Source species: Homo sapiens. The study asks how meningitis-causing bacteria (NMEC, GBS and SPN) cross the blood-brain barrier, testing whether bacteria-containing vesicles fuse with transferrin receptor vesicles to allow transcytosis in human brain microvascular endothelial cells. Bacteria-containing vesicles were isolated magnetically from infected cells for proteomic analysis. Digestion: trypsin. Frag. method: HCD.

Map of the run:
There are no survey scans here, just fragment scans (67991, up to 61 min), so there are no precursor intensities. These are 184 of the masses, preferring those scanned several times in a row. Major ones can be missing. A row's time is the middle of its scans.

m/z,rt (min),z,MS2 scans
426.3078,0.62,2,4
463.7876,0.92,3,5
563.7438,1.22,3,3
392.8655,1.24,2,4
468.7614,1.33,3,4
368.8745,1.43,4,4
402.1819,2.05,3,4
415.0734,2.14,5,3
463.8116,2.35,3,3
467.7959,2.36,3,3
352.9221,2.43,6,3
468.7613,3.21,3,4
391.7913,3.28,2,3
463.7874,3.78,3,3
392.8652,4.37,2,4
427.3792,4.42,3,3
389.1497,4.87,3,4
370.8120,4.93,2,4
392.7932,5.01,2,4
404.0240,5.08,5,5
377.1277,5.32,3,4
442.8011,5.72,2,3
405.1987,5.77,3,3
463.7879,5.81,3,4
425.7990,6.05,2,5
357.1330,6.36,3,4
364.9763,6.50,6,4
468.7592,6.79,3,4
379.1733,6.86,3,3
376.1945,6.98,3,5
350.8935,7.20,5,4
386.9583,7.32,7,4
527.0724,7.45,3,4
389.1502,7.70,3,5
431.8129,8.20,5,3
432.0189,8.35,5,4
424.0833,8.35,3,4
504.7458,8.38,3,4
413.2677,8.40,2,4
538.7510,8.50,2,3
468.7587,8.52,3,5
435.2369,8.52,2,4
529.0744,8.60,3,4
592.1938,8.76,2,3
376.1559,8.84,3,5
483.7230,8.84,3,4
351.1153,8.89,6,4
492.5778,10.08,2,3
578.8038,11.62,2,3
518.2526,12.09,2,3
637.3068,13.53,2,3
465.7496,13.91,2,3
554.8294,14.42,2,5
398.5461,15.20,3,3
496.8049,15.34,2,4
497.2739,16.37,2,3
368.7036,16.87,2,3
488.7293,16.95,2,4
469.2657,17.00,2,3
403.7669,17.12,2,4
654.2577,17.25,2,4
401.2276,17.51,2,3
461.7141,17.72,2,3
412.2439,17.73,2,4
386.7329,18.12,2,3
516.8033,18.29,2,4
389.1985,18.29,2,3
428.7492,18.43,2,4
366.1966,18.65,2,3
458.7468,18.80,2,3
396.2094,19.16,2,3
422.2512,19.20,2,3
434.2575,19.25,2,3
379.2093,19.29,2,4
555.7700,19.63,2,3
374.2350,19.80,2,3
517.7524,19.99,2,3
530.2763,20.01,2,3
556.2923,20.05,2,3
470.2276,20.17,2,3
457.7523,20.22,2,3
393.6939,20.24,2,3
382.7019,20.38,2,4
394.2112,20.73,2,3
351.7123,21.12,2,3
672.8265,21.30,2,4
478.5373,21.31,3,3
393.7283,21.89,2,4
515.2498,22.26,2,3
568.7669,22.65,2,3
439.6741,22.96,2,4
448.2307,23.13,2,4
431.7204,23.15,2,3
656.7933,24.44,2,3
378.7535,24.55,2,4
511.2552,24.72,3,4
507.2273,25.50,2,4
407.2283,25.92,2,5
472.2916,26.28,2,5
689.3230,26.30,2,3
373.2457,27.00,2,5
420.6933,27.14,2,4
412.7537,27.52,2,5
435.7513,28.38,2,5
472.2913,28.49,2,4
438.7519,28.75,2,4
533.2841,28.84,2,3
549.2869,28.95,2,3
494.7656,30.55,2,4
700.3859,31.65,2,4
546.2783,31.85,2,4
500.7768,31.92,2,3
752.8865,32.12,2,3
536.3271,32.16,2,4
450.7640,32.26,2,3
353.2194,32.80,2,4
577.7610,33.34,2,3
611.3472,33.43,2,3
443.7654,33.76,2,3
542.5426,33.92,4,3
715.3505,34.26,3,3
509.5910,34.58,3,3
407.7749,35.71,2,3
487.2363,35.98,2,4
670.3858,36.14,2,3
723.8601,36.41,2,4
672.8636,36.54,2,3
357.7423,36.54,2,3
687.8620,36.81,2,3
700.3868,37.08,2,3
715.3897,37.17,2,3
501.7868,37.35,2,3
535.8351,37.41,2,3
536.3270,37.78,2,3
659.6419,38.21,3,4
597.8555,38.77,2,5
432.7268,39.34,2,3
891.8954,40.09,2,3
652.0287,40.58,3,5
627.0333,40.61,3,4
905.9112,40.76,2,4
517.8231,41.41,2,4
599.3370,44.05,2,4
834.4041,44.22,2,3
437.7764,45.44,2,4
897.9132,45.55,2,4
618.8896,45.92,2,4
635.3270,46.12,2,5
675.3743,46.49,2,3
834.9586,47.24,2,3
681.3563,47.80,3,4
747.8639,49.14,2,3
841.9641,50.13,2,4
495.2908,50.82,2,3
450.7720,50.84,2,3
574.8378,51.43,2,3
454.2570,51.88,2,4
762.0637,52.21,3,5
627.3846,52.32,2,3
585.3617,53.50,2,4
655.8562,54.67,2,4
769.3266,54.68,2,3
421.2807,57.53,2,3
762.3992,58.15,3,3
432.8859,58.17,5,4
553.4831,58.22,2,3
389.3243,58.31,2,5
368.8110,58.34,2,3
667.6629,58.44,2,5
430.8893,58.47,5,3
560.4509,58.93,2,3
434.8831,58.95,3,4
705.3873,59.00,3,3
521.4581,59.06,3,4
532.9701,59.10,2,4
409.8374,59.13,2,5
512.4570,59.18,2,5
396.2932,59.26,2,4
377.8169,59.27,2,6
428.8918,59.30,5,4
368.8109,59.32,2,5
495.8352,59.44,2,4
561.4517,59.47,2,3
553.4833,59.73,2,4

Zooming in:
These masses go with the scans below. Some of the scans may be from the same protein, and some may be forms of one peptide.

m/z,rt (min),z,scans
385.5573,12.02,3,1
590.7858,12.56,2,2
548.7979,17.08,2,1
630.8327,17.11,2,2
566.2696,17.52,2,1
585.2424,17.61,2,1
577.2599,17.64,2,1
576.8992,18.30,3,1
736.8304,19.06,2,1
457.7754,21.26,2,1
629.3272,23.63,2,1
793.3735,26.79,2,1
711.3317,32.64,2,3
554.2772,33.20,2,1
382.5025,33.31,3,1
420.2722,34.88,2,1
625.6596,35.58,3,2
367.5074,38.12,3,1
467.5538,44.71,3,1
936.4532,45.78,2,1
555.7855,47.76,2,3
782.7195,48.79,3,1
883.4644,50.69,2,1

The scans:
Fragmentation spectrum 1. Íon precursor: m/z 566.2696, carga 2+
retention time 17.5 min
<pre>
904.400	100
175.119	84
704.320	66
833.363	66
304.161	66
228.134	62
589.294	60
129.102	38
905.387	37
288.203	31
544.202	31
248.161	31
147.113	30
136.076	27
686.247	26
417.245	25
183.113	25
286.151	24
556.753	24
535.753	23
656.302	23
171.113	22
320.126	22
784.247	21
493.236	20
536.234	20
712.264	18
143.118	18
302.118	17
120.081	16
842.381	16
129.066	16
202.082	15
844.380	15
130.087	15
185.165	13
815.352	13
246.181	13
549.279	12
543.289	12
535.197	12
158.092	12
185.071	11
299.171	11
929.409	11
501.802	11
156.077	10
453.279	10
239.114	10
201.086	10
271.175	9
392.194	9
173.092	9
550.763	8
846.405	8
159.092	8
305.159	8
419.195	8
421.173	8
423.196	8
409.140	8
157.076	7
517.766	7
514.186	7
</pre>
Ranking:
* GAVAEDGDELR (near certain, 99%)
Peak assignments:
b2 129.066
AV-CO internal 143.118
y1-NH3 158.092
AV internal 171.113
AE-CO internal 173.092
y1 175.119
AE internal 201.086
b3 228.134
y2-NH3 271.175
y2 288.203
b4 299.171
y3 417.245
y9-H2O^2 493.236
y5 589.294
y6 704.320
y7-H2O 815.352
y7 833.363
y8 904.400

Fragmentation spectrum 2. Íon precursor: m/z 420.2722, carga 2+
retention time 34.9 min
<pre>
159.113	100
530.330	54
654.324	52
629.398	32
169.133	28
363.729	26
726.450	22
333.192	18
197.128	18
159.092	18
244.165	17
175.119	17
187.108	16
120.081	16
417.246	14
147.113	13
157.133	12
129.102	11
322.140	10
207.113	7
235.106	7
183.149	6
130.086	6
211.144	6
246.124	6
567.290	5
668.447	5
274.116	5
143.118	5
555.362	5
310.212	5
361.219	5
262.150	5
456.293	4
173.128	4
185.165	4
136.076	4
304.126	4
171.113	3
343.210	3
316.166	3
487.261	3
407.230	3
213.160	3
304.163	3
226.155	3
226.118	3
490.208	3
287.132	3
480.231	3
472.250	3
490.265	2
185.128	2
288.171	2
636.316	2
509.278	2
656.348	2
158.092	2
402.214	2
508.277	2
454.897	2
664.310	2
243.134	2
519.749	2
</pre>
Ranking:
* IPVIIER (near certain, 99%)
Peak assignments:
y1-NH3 158.092
y1 175.119
a2 183.149
b2 211.144
y2-NH3 287.132
y2 304.163
b3 310.212
y6^2 363.729
y3 417.246
y4 530.330
y5 629.398
y6 726.450

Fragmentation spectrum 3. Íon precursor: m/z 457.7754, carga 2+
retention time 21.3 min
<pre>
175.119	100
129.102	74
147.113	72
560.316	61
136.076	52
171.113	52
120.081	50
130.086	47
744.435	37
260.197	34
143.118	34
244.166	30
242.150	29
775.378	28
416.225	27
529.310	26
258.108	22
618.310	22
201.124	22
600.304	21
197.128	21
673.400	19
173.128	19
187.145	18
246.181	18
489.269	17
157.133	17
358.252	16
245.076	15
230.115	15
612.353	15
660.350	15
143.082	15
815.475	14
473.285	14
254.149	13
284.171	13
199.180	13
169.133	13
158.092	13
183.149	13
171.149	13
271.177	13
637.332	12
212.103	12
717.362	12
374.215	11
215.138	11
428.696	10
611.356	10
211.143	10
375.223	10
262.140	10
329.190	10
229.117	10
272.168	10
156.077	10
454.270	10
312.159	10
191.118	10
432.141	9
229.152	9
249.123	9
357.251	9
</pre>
Ranking:
* VAAISVAQR (near certain, 99%)
Peak assignments:
a2 143.118
y1-NH3 158.092
b2 171.113
y1 175.119
b3 242.150
y3 374.215
y4 473.285
y5 560.316
y6 673.400
y7 744.435
y8 815.475

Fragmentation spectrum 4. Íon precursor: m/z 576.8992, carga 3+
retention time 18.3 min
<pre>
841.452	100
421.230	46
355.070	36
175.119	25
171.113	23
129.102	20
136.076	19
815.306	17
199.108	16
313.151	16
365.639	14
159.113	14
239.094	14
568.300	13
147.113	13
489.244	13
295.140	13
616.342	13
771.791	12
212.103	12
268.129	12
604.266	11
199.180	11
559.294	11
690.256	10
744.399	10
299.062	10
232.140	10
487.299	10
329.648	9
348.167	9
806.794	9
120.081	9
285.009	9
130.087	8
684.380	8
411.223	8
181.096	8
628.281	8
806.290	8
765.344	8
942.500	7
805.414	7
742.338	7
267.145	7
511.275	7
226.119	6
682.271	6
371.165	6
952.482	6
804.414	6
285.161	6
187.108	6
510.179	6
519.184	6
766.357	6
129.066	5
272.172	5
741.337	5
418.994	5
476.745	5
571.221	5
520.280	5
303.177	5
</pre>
Ranking:
* VSYGIGDEEHDQEGR, carrying a calcium ion in place of two protons (+37.947 Da) at an undetermined site (very likely, 90%)
Peak assignments:
imm. Y 136.076
a2 159.113
y1 175.119
y3^2 181.096
b2 187.108
y2 232.140
y6^2 371.165
y4 489.244
b5 520.280
b6-H2O 559.294
prec-NH3^3 571.221
y5 604.266
y12^2 690.256
y6 741.337
y13^2 771.791
y14-H2O^2 806.290
y14-NH3^2 806.794
y14^2 815.306

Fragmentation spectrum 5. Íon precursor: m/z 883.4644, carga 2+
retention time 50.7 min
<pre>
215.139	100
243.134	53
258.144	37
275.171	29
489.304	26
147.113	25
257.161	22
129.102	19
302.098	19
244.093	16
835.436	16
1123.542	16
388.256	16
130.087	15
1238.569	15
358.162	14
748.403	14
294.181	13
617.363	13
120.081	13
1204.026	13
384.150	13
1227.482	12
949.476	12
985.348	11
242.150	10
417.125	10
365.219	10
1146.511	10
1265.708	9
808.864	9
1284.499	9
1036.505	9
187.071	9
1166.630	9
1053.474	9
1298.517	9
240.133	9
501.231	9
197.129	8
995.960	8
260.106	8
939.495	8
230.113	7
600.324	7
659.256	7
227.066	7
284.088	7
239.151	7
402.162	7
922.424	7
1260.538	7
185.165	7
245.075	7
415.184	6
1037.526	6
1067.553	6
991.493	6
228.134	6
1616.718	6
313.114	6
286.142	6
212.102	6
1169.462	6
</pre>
Ranking:
* DQSAVVVQGLPEGVAFK with a sodium ion in place of a proton (+21.982 Da); the site is not settled (very likely, 90%)
Peak assignments:
imm. F 120.081
y1-H2O 129.102
y1-NH3 130.087
y1 147.113
b2-NH3 227.066
b2 244.093
y2 294.181
b3-H2O 313.114
y3 365.219
b4-H2O 384.150
b4 402.162
b5 501.231
y9 939.495
y10 1067.553
y11 1166.630

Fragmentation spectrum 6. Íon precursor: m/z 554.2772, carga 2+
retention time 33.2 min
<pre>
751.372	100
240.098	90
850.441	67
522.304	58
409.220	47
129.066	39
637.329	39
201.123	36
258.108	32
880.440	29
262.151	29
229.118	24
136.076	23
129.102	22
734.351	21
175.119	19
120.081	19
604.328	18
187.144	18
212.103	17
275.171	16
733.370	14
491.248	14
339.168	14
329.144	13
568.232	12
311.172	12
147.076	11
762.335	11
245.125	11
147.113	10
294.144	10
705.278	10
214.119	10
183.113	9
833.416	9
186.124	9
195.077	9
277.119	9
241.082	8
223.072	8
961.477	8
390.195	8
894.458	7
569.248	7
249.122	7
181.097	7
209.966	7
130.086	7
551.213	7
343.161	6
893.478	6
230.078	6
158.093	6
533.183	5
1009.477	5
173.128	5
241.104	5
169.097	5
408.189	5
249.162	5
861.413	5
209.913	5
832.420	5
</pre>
Ranking:
* EQVNDLFSR (near certain, 99%)
Peak assignments:
imm. F 120.081
y1-NH3 158.093
y1 175.119
VN-CO internal 186.124
DL-CO internal 201.123
VN internal 214.119
DL internal 229.118
ND internal 230.078
b2-H2O 240.098
b2-NH3 241.082
y2-NH3 245.125
b2 258.108
y2 262.151
VND internal 329.144
b3-H2O 339.168
NDL internal 343.161
y3 409.220
y4 522.304
b5-H2O 568.232
y5 637.329
y6-NH3 734.351
y6 751.372
y7-NH3 833.416
y7 850.441
y8-NH3 961.477

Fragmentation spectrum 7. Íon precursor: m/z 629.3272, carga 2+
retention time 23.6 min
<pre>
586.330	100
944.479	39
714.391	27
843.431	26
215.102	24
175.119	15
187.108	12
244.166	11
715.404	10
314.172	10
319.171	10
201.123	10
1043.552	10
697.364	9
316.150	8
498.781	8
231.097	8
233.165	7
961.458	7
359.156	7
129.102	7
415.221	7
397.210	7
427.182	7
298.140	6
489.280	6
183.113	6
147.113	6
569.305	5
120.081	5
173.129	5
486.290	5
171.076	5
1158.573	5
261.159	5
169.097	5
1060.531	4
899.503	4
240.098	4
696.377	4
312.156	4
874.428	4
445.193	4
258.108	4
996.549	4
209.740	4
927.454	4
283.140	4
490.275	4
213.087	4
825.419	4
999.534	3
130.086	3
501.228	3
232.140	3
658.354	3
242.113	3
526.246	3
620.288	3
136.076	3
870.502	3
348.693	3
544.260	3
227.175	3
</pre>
Ranking:
* VDVTEQPGLSGR (near certain, 99%)
Peak assignments:
VT-CO internal 173.129
y1 175.119
VT-H2O internal 183.113
a2 187.108
VT internal 201.123
TE-H2O internal 213.087
b2 215.102
TE internal 231.097
y2 232.140
EQ-H2O internal 240.098
EQ internal 258.108
QPG internal 283.140
DVT-H2O internal 298.140
b3 314.172
DVT internal 316.150
y3 319.171
y7-H2O^2 348.693
TEQ internal 359.156
b4-H2O 397.210
b4 415.221
DVTE internal 445.193
y5 489.280
b5-H2O 526.246
b5 544.260
y6-NH3 569.305
y6 586.330
y7-H2O 696.377
y7-NH3 697.364
y7 714.391
y8-H2O 825.419
y8 843.431
y9-NH3 927.454
y9 944.479
y10 1043.552
y11 1158.573

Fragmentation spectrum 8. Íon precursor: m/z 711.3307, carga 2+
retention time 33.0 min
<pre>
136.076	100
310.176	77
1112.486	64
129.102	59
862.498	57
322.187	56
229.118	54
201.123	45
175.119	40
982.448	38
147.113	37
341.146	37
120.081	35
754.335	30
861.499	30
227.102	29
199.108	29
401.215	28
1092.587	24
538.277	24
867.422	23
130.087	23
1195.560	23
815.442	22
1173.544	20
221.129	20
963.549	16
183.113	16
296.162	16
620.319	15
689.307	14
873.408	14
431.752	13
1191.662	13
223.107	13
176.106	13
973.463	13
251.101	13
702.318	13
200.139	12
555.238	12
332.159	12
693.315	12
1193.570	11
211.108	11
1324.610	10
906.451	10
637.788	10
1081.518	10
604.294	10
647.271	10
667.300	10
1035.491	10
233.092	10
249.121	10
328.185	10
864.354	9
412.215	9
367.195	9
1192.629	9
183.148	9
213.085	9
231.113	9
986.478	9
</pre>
Ranking:
* PENVDISETDFR (near certain, 99%)
Peak assignments:
imm. F 120.081
y1 175.119
a2 199.108
b2 227.102
y2 322.187
VDI internal 328.185
b3 341.146
b5 555.238
y5 667.300
prec-H2O^2 702.318
y6 754.335
y7 867.422
y8 982.448
y9 1081.518
y10 1195.560
y11 1324.610

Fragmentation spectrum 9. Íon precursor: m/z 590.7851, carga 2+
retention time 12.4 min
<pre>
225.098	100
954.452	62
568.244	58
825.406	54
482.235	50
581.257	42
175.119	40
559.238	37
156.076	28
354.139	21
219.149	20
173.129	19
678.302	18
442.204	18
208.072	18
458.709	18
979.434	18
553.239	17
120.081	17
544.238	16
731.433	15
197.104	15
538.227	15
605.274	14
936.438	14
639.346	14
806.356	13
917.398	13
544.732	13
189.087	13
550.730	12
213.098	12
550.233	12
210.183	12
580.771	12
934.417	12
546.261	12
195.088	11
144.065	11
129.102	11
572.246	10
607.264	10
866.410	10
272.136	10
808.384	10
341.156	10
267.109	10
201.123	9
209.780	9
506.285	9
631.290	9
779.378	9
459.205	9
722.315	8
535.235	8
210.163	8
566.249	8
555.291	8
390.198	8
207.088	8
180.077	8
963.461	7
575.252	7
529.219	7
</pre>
Ranking:
* FVQQAEESSR (very likely, 90%)
Peak assignments:
imm. F 120.081
y1 175.119
a2 219.149
y8-H2O^2 458.709
y5 607.264
y6 678.302
y7 806.356
y8-NH3 917.398
y8 934.417

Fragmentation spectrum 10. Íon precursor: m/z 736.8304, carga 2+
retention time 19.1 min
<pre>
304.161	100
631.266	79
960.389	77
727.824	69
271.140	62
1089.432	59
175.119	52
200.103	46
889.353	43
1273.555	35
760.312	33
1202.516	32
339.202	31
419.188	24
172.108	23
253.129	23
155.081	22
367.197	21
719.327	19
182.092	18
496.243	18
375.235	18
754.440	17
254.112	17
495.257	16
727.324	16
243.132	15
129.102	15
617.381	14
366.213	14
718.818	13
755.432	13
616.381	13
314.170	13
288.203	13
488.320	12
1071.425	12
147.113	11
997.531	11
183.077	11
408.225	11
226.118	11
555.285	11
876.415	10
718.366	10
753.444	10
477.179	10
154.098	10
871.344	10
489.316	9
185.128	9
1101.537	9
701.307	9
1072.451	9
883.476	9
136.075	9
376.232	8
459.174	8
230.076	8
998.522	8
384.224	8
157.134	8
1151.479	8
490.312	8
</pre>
Ranking:
* QAALEAEEPDDER (near certain, 99%)
Peak assignments:
AL-CO internal 157.134
a2 172.108
y1 175.119
b2-H2O 182.092
b2-NH3 183.077
AL internal 185.128
b2 200.103
LE internal 243.132
b3-H2O 253.129
b3-NH3 254.112
b3 271.140
y2 304.161
ALE internal 314.170
b4-H2O 366.213
b4-NH3 367.197
b4 384.224
y3 419.188
EAEE internal 459.174
b5-H2O 495.257
b5-NH3 496.243
y5 631.266
prec-H2O^2 727.824
y6 760.312
y7-H2O 871.344
y7 889.353
y8 960.389
y9-H2O 1071.425
y9 1089.432
b11-H2O 1151.479
y10 1202.516
y11 1273.555

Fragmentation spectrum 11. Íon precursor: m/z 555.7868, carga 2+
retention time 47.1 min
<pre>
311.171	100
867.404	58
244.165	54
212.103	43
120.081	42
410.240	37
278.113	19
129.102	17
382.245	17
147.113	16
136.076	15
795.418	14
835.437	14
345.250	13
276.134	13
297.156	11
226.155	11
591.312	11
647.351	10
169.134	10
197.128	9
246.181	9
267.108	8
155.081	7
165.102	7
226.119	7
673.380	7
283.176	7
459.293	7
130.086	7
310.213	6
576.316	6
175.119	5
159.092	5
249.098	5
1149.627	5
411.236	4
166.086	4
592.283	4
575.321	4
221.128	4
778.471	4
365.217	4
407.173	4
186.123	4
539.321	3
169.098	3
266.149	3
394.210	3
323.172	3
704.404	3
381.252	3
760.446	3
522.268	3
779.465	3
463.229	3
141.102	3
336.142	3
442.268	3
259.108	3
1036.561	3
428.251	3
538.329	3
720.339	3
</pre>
Ranking:
* FQMIPLDPK with a sodium ion in place of a proton (+21.982 Da); the site is not settled (very likely, 90%)
Peak assignments:
imm. F 120.081
y1-H2O 129.102
y1-NH3 130.086
y1 147.113
y2-H2O 226.155
y2 244.165
b2-NH3 259.108
b2 276.134
b3 407.173
y5 591.312
y7 835.437
b7 867.404

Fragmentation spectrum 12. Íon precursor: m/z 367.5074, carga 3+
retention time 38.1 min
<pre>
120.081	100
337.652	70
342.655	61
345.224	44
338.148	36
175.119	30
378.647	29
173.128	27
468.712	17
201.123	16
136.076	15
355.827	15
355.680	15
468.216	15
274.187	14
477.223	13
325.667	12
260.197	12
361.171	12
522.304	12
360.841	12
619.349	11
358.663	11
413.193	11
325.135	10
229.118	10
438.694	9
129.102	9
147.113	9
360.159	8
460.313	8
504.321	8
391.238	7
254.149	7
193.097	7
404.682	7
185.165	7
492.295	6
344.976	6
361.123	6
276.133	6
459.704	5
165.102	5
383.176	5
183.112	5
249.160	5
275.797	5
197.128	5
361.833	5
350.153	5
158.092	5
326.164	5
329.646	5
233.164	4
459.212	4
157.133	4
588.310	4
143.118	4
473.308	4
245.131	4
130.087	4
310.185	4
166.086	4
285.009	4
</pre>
Ranking:
* FQDLVDAVR plus a calcium ion in place of two protons (+37.947 Da), site not determined (very likely, 90%)
Peak assignments:
imm. F 120.081
y1-NH3 158.092
y1 175.119
y2 274.187
y7^3 275.797
b2 276.133
y3 345.224
y6^2 355.680
prec-NH3^3 361.833
y7-NH3^2 404.682
y7^2 413.193
y8-H2O^2 468.216
y8-NH3^2 468.712
y8^2 477.223

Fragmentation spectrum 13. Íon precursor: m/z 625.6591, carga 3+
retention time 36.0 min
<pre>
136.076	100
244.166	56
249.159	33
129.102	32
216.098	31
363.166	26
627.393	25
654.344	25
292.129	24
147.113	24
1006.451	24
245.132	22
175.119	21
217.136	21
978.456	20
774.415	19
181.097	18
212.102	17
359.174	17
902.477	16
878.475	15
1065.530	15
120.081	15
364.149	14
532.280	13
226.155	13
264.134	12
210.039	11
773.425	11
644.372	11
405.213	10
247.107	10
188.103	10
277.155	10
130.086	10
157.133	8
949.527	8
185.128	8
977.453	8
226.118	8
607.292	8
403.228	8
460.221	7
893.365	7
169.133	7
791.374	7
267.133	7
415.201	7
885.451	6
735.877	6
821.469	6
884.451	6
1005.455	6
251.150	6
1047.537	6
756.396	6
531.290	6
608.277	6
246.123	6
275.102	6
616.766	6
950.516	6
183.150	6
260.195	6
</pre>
Ranking:
* LYQYPNFAGPHAALANK (very likely, 90%)
Peak assignments:
imm. F 120.081
y1-H2O 129.102
y1-NH3 130.086
imm. Y 136.076
y1 147.113
AGP internal 226.118
a2 249.159
b2 277.155
PNF internal 359.174
b3 405.213
y13^2 654.344
y14^2 735.877
y8 821.469
y9 878.475
y10 949.527

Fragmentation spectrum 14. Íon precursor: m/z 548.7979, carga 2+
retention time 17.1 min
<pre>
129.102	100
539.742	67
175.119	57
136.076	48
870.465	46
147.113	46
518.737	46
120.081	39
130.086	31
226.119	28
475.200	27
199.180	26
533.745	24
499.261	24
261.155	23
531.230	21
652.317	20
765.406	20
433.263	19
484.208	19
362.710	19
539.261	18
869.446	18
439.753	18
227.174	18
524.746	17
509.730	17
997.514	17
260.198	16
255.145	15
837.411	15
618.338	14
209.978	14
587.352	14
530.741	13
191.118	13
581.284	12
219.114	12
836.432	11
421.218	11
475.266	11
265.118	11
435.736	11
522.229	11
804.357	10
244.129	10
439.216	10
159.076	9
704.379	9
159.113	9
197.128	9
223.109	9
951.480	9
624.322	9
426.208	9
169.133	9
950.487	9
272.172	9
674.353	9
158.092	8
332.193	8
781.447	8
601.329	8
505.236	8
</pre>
Ranking:
* FAGPHAALANK (near certain, 99%)
Peak assignments:
imm. F 120.081
y1-H2O 129.102
y1-NH3 130.086
y1 147.113
a2 191.118
b2 219.114
AGP internal 226.119
y2-NH3 244.129
y2 261.155
y3 332.193
y7^2 362.710
y9^2 439.753
y10^2 475.266
b6 581.284
y6 587.352
a7 624.322
b7 652.317
b8 765.406
b10 950.487

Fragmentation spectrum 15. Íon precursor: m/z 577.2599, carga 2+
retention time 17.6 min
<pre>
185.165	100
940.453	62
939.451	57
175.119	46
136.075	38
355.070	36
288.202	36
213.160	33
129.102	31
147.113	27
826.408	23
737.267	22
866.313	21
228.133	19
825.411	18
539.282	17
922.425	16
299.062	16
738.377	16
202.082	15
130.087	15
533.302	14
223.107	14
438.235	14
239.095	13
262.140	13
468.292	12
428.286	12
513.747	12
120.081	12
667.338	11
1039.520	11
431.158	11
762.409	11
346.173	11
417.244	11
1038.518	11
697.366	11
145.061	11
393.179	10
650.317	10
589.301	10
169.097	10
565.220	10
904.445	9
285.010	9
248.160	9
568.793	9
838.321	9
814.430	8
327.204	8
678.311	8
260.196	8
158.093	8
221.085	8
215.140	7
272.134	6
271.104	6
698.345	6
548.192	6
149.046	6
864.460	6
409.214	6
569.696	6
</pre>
Relative to scan 1, the neutral mass is about 21.98 Da heavier. The peaks in common include that scan's b3, y1, y2 and y3.
Ranking:
* GAVAEDGDELR with a sodium ion in place of a proton (+21.982 Da) (unlocalised) (very likely, 90%)
Peak assignments:
y1-NH3 158.093
y1 175.119
b3 228.133
y2 288.202
y3 417.244
b6 565.220
b8 737.267
y7-NH3 838.321
b9 866.313

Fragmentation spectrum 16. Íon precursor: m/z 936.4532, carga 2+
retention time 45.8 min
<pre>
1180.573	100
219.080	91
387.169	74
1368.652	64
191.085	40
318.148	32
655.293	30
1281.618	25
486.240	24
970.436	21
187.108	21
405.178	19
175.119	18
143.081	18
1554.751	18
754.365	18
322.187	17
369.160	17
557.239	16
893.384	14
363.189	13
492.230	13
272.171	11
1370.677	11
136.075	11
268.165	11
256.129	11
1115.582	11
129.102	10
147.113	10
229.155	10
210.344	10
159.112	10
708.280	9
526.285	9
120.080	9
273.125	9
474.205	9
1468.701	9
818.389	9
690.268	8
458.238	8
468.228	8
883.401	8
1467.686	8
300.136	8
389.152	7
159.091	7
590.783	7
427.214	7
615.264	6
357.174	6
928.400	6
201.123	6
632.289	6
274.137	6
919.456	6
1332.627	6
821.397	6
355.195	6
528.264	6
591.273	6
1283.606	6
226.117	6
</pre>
Ranking:
* SMVSVSTPISEVYESEK (near certain, 99%)
Peak assignments:
y1-H2O 129.102
imm. Y 136.075
y1 147.113
VS-CO internal 159.112
VS internal 187.108
a2 191.085
IS internal 201.123
b2 219.080
b3-H2O 300.136
b3 318.148
y3 363.189
b4-H2O 387.169
b4 405.178
b5-H2O 486.240
y4 492.230
PISEV internal 526.285
y5 655.293
y6 754.365
y7 883.401
y8 970.436
y10 1180.573
y11 1281.618
y12 1368.652
y14 1554.751

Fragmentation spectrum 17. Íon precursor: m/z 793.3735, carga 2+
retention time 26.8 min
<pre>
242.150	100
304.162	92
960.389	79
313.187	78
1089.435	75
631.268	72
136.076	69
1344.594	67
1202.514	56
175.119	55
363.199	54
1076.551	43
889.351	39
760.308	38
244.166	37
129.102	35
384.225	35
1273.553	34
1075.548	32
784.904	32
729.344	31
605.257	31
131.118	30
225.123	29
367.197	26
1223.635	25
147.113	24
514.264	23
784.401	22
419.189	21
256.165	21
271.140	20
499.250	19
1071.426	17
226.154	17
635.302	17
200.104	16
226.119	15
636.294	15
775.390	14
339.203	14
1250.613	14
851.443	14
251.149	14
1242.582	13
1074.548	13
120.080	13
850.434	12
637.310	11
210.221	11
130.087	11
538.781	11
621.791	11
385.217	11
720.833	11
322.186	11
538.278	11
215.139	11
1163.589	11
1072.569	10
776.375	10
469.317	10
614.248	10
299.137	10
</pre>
Relative to scan 10, this peptide measures about 113.09 Da heavier. Shared peaks include that scan's y3, y5, y6, y7, y8, y9, y10 and y11. Moved by the same mass: that scan's b2 to 313.187 (b3 here), b3 to 384.225 (b4 here).
Ranking:
* LQAALEAEEPDDER (near certain, 99%)
Peak assignments:
y1 175.119
QA internal 200.104
b2-NH3 225.123
b2 242.150
AAL internal 256.165
QAA internal 271.140
y2 304.162
b3 313.187
b4-NH3 367.197
b4 384.225
y3 419.189
y5-NH3 614.248
y5 631.268
y6 760.308
y7 889.351
y8 960.389
y9-H2O 1071.426
y9 1089.435
y10 1202.514
y11 1273.553
y12 1344.594

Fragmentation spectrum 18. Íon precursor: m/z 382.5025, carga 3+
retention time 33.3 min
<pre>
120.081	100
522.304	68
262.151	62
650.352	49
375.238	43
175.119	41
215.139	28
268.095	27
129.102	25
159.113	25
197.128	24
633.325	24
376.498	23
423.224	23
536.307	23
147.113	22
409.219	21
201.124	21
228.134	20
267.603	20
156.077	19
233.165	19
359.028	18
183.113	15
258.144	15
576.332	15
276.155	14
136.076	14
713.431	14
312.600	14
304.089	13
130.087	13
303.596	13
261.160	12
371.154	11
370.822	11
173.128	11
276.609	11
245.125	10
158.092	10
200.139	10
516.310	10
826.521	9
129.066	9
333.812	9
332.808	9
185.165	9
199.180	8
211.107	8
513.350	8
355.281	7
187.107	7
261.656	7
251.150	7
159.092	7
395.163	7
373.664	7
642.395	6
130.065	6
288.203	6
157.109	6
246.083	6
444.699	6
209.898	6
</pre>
Against scan 6, this peptide measures about 37.95 Da heavier. The peaks in common include that scan's y1, y2, y3 and y4.
Ranking:
* EQVNDLFSR + a calcium ion in place of two protons (+37.947 Da) (site open) (very likely, 90%)
Peak assignments:
imm. F 120.081
y1-H2O 157.109
y1-NH3 158.092
y1 175.119
y2-NH3 245.125
y4^2 261.656
y2 262.151
prec-H2O^3 376.498
y6^2 395.163
y3 409.219
y7^2 444.699
y4 522.304

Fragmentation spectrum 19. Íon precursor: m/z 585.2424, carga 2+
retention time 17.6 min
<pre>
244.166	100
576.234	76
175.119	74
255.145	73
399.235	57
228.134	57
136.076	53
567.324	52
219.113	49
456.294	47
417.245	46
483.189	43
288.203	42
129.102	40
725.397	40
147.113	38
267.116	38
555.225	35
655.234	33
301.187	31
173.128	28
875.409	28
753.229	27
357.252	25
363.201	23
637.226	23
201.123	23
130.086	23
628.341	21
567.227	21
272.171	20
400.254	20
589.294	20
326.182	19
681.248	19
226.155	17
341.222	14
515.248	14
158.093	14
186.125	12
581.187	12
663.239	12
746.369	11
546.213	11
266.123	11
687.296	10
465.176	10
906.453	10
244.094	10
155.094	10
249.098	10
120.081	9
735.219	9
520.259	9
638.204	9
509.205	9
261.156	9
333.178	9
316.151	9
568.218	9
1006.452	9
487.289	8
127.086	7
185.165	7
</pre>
Relative to scan 1, this peptide measures about 37.95 Da heavier. Recurring here: scan 1's b3, y1, y2, y3 and y5.
Ranking:
* GAVAEDGDELR + a calcium ion in place of two protons (+37.947 Da) (site open) (very likely, 90%)
Peak assignments:
y1-NH3 158.093
y1 175.119
b3 228.134
y2 288.203
y3-H2O 399.235
y3 417.245
y4-NH3 515.248
prec-H2O^2 576.234
b6 581.187
y5 589.294
b7 638.204
y6-NH3 687.296
b8-H2O 735.219
b8 753.229

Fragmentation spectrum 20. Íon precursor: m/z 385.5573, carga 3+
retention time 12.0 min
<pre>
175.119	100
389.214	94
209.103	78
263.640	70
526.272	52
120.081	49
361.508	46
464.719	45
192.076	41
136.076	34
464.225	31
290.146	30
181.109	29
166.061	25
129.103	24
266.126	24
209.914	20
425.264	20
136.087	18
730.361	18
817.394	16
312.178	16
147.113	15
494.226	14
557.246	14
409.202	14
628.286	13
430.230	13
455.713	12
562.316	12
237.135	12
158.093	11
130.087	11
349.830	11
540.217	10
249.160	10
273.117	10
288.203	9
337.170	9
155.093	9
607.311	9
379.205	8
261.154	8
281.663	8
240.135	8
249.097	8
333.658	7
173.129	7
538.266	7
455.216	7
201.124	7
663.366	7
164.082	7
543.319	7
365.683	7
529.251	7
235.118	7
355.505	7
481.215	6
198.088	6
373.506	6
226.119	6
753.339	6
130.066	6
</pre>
Ranking:
* HQLLTHLHR (near certain, 99%)
Peak assignments:
y1-NH3 158.093
y1 175.119
b2-NH3 249.097
b2 266.126
y4^2 281.663
y2 312.178
b3 379.205
y3 425.264
y4 562.316
y5 663.366

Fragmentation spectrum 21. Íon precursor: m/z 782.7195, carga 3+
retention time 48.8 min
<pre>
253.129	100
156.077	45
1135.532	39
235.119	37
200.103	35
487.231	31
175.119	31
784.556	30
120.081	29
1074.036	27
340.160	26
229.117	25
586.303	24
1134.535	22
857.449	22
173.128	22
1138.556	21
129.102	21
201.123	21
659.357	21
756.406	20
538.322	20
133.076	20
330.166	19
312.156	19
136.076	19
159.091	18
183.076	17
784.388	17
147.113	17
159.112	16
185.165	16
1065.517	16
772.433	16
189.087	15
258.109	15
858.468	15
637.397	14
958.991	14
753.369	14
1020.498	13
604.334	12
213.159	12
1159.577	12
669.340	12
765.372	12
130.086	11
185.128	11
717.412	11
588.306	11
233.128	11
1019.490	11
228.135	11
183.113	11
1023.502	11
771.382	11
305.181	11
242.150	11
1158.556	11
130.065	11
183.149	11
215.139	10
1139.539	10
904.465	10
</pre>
Ranking:
* AQTEGINISEEALNHLGEIGTK with a sodium ion in place of a proton (+21.982 Da) (unlocalised) (toss-up, 40%)
* another sequence or form (toss-up, 60%)
Peak assignments:
y1-H2O 129.102
y1-NH3 130.086
y1 147.113
b2-NH3 183.076
b2 200.103
y4-NH3^2 201.123
y3 305.181
y6 604.334
y7 717.412
y18^2 958.991
y19^2 1023.502
y20-NH3^2 1065.517
y20^2 1074.036

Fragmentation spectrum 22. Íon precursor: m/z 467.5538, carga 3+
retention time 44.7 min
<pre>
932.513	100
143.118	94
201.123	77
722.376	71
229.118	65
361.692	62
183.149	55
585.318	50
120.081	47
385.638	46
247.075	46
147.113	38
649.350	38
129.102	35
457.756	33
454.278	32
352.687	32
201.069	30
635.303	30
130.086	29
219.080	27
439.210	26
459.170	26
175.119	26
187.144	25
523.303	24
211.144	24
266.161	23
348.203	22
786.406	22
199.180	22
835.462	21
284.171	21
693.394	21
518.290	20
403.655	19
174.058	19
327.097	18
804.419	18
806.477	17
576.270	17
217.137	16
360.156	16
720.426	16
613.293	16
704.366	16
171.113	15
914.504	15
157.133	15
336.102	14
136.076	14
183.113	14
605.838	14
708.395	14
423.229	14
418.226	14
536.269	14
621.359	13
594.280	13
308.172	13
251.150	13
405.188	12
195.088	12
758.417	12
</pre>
Ranking:
* MSVDAVEIETLR with a calcium ion in place of two protons (+37.947 Da) (unlocalised) (long shot, 35%)
* another sequence or form (likely, 65%)
Peak assignments:
y1 175.119
b2-H2O 201.069
b2 219.080
y4 518.290
y11^2 635.303

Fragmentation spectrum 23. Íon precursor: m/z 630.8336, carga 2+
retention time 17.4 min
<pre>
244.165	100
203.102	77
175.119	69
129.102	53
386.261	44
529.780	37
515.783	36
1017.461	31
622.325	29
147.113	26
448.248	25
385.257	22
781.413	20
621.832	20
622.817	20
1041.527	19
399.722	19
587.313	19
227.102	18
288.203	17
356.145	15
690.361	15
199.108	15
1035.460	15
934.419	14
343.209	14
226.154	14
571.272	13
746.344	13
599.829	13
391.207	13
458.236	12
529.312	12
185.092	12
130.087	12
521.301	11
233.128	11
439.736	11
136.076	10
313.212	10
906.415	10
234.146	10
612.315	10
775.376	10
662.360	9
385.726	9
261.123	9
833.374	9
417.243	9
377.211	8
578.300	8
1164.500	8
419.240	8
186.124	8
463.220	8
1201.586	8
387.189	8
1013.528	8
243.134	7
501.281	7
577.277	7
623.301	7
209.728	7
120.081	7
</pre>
Ranking:
* RRPQPYPYPS (very likely, 90%)
Peak assignments:
imm. Y 136.076
y2-H2O 185.092
y2 203.102
b2 313.212
b6-NH3^2 391.207
b6^2 399.722
b7-NH3^2 439.736
b7^2 448.248
y4 463.220
b8^2 529.780
b9^2 578.300
b6-NH3 781.413
y7-H2O 833.374
b8-NH3 1041.527

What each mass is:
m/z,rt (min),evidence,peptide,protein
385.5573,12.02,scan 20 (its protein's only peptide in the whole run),HQLLTHLHR,ESPL1 (rests on one peptide)
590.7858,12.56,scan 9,FVQQAEESSR,PEX13
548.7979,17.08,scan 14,FAGPHAALANK,EIF2A
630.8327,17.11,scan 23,RRPQPYPYPS,TMX1
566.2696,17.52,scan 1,GAVAEDGDELR,APEX1
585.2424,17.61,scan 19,"GAVAEDGDELR, carrying a calcium ion in place of two protons (+37.947 Da) at an undetermined site",APEX1
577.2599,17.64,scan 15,"GAVAEDGDELR plus a sodium ion in place of a proton (+21.982 Da), site not determined",APEX1
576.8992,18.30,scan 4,"VSYGIGDEEHDQEGR and a calcium ion in place of two protons (+37.947 Da), position not fixed by the fragments",APEX1
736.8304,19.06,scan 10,QAALEAEEPDDER,HNRNPUL1
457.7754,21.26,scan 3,VAAISVAQR,DHX40
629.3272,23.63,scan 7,VDVTEQPGLSGR,TMX1
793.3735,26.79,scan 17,LQAALEAEEPDDER,HNRNPUL1
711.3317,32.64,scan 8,PENVDISETDFR,THBS1
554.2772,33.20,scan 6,EQVNDLFSR,GTF2I (or a close relative)
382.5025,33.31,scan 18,"EQVNDLFSR and a calcium ion in place of two protons (+37.947 Da), position not fixed by the fragments",GTF2I (or a close relative)
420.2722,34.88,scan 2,IPVIIER,MAP1LC3B2 (or a close relative)
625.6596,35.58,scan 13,LYQYPNFAGPHAALANK,EIF2A
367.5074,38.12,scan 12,"FQDLVDAVR plus a calcium ion in place of two protons (+37.947 Da), site not determined",THBS1
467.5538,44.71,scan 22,MSVDAVEIETLR + a calcium ion in place of two protons (+37.947 Da) (site open) (only a guess),"GTF2I, if the peptide is right"
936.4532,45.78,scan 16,SMVSVSTPISEVYESEK,MAP1LC3B2 (or a close relative)
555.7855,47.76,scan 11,"FQMIPLDPK, carrying a sodium ion in place of a proton (+21.982 Da) at an undetermined site",THBS1
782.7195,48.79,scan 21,AQTEGINISEEALNHLGEIGTK + a sodium ion in place of a proton (+21.982 Da) (site open) (only a guess),"RUVBL1, if the peptide is right"
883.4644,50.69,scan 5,DQSAVVVQGLPEGVAFK with a sodium ion in place of a proton (+21.982 Da) (unlocalised),GTF2I

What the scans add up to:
- Scans 1, 4, 15 and 19: 2 peptides of DNA repair nuclease/redox regulator APEX1 (APEX1, P27695). These scans cover residues 8-18 and 142-156 of its 318 residues.
- Scans 2 and 16: 2 peptides of Microtubule-associated protein 1 light chain 3 beta 2 (MAP1LC3B2, A6NCE7). These scans cover residues 31-37 and 87-103 of its 125 residues. Each could also come from a close relative.
- Scans 5, 6 and 18: 2 peptides of General transcription factor II-I (GTF2I, P78347). These scans cover residues 144-160 and 870-878 of its 998 residues. 1 of the peptides could also come from a close relative. Scan 22 may belong here too.
- Scans 7 and 23: 2 peptides of Thioredoxin-related transmembrane protein 1 (TMX1, Q9H3N1). These scans cover residues 83-94 and 212-221 of its 280 residues.
- Scans 8, 11 and 12: 3 peptides of Thrombospondin-1 (THBS1, P07996). These scans cover residues 75-83, 947-958 and 960-968 of its 1170 residues.
- Scans 10 and 17: 2 peptides of Heterogeneous nuclear ribonucleoprotein U-like protein 1 (HNRNPUL1, Q9BUJ2). These scans cover residues 33-46 of its 856 residues.
- Scans 13 and 14: 2 peptides of Eukaryotic translation initiation factor 2A (EIF2A, Q9BY44). These scans cover residues 200-216 of its 585 residues.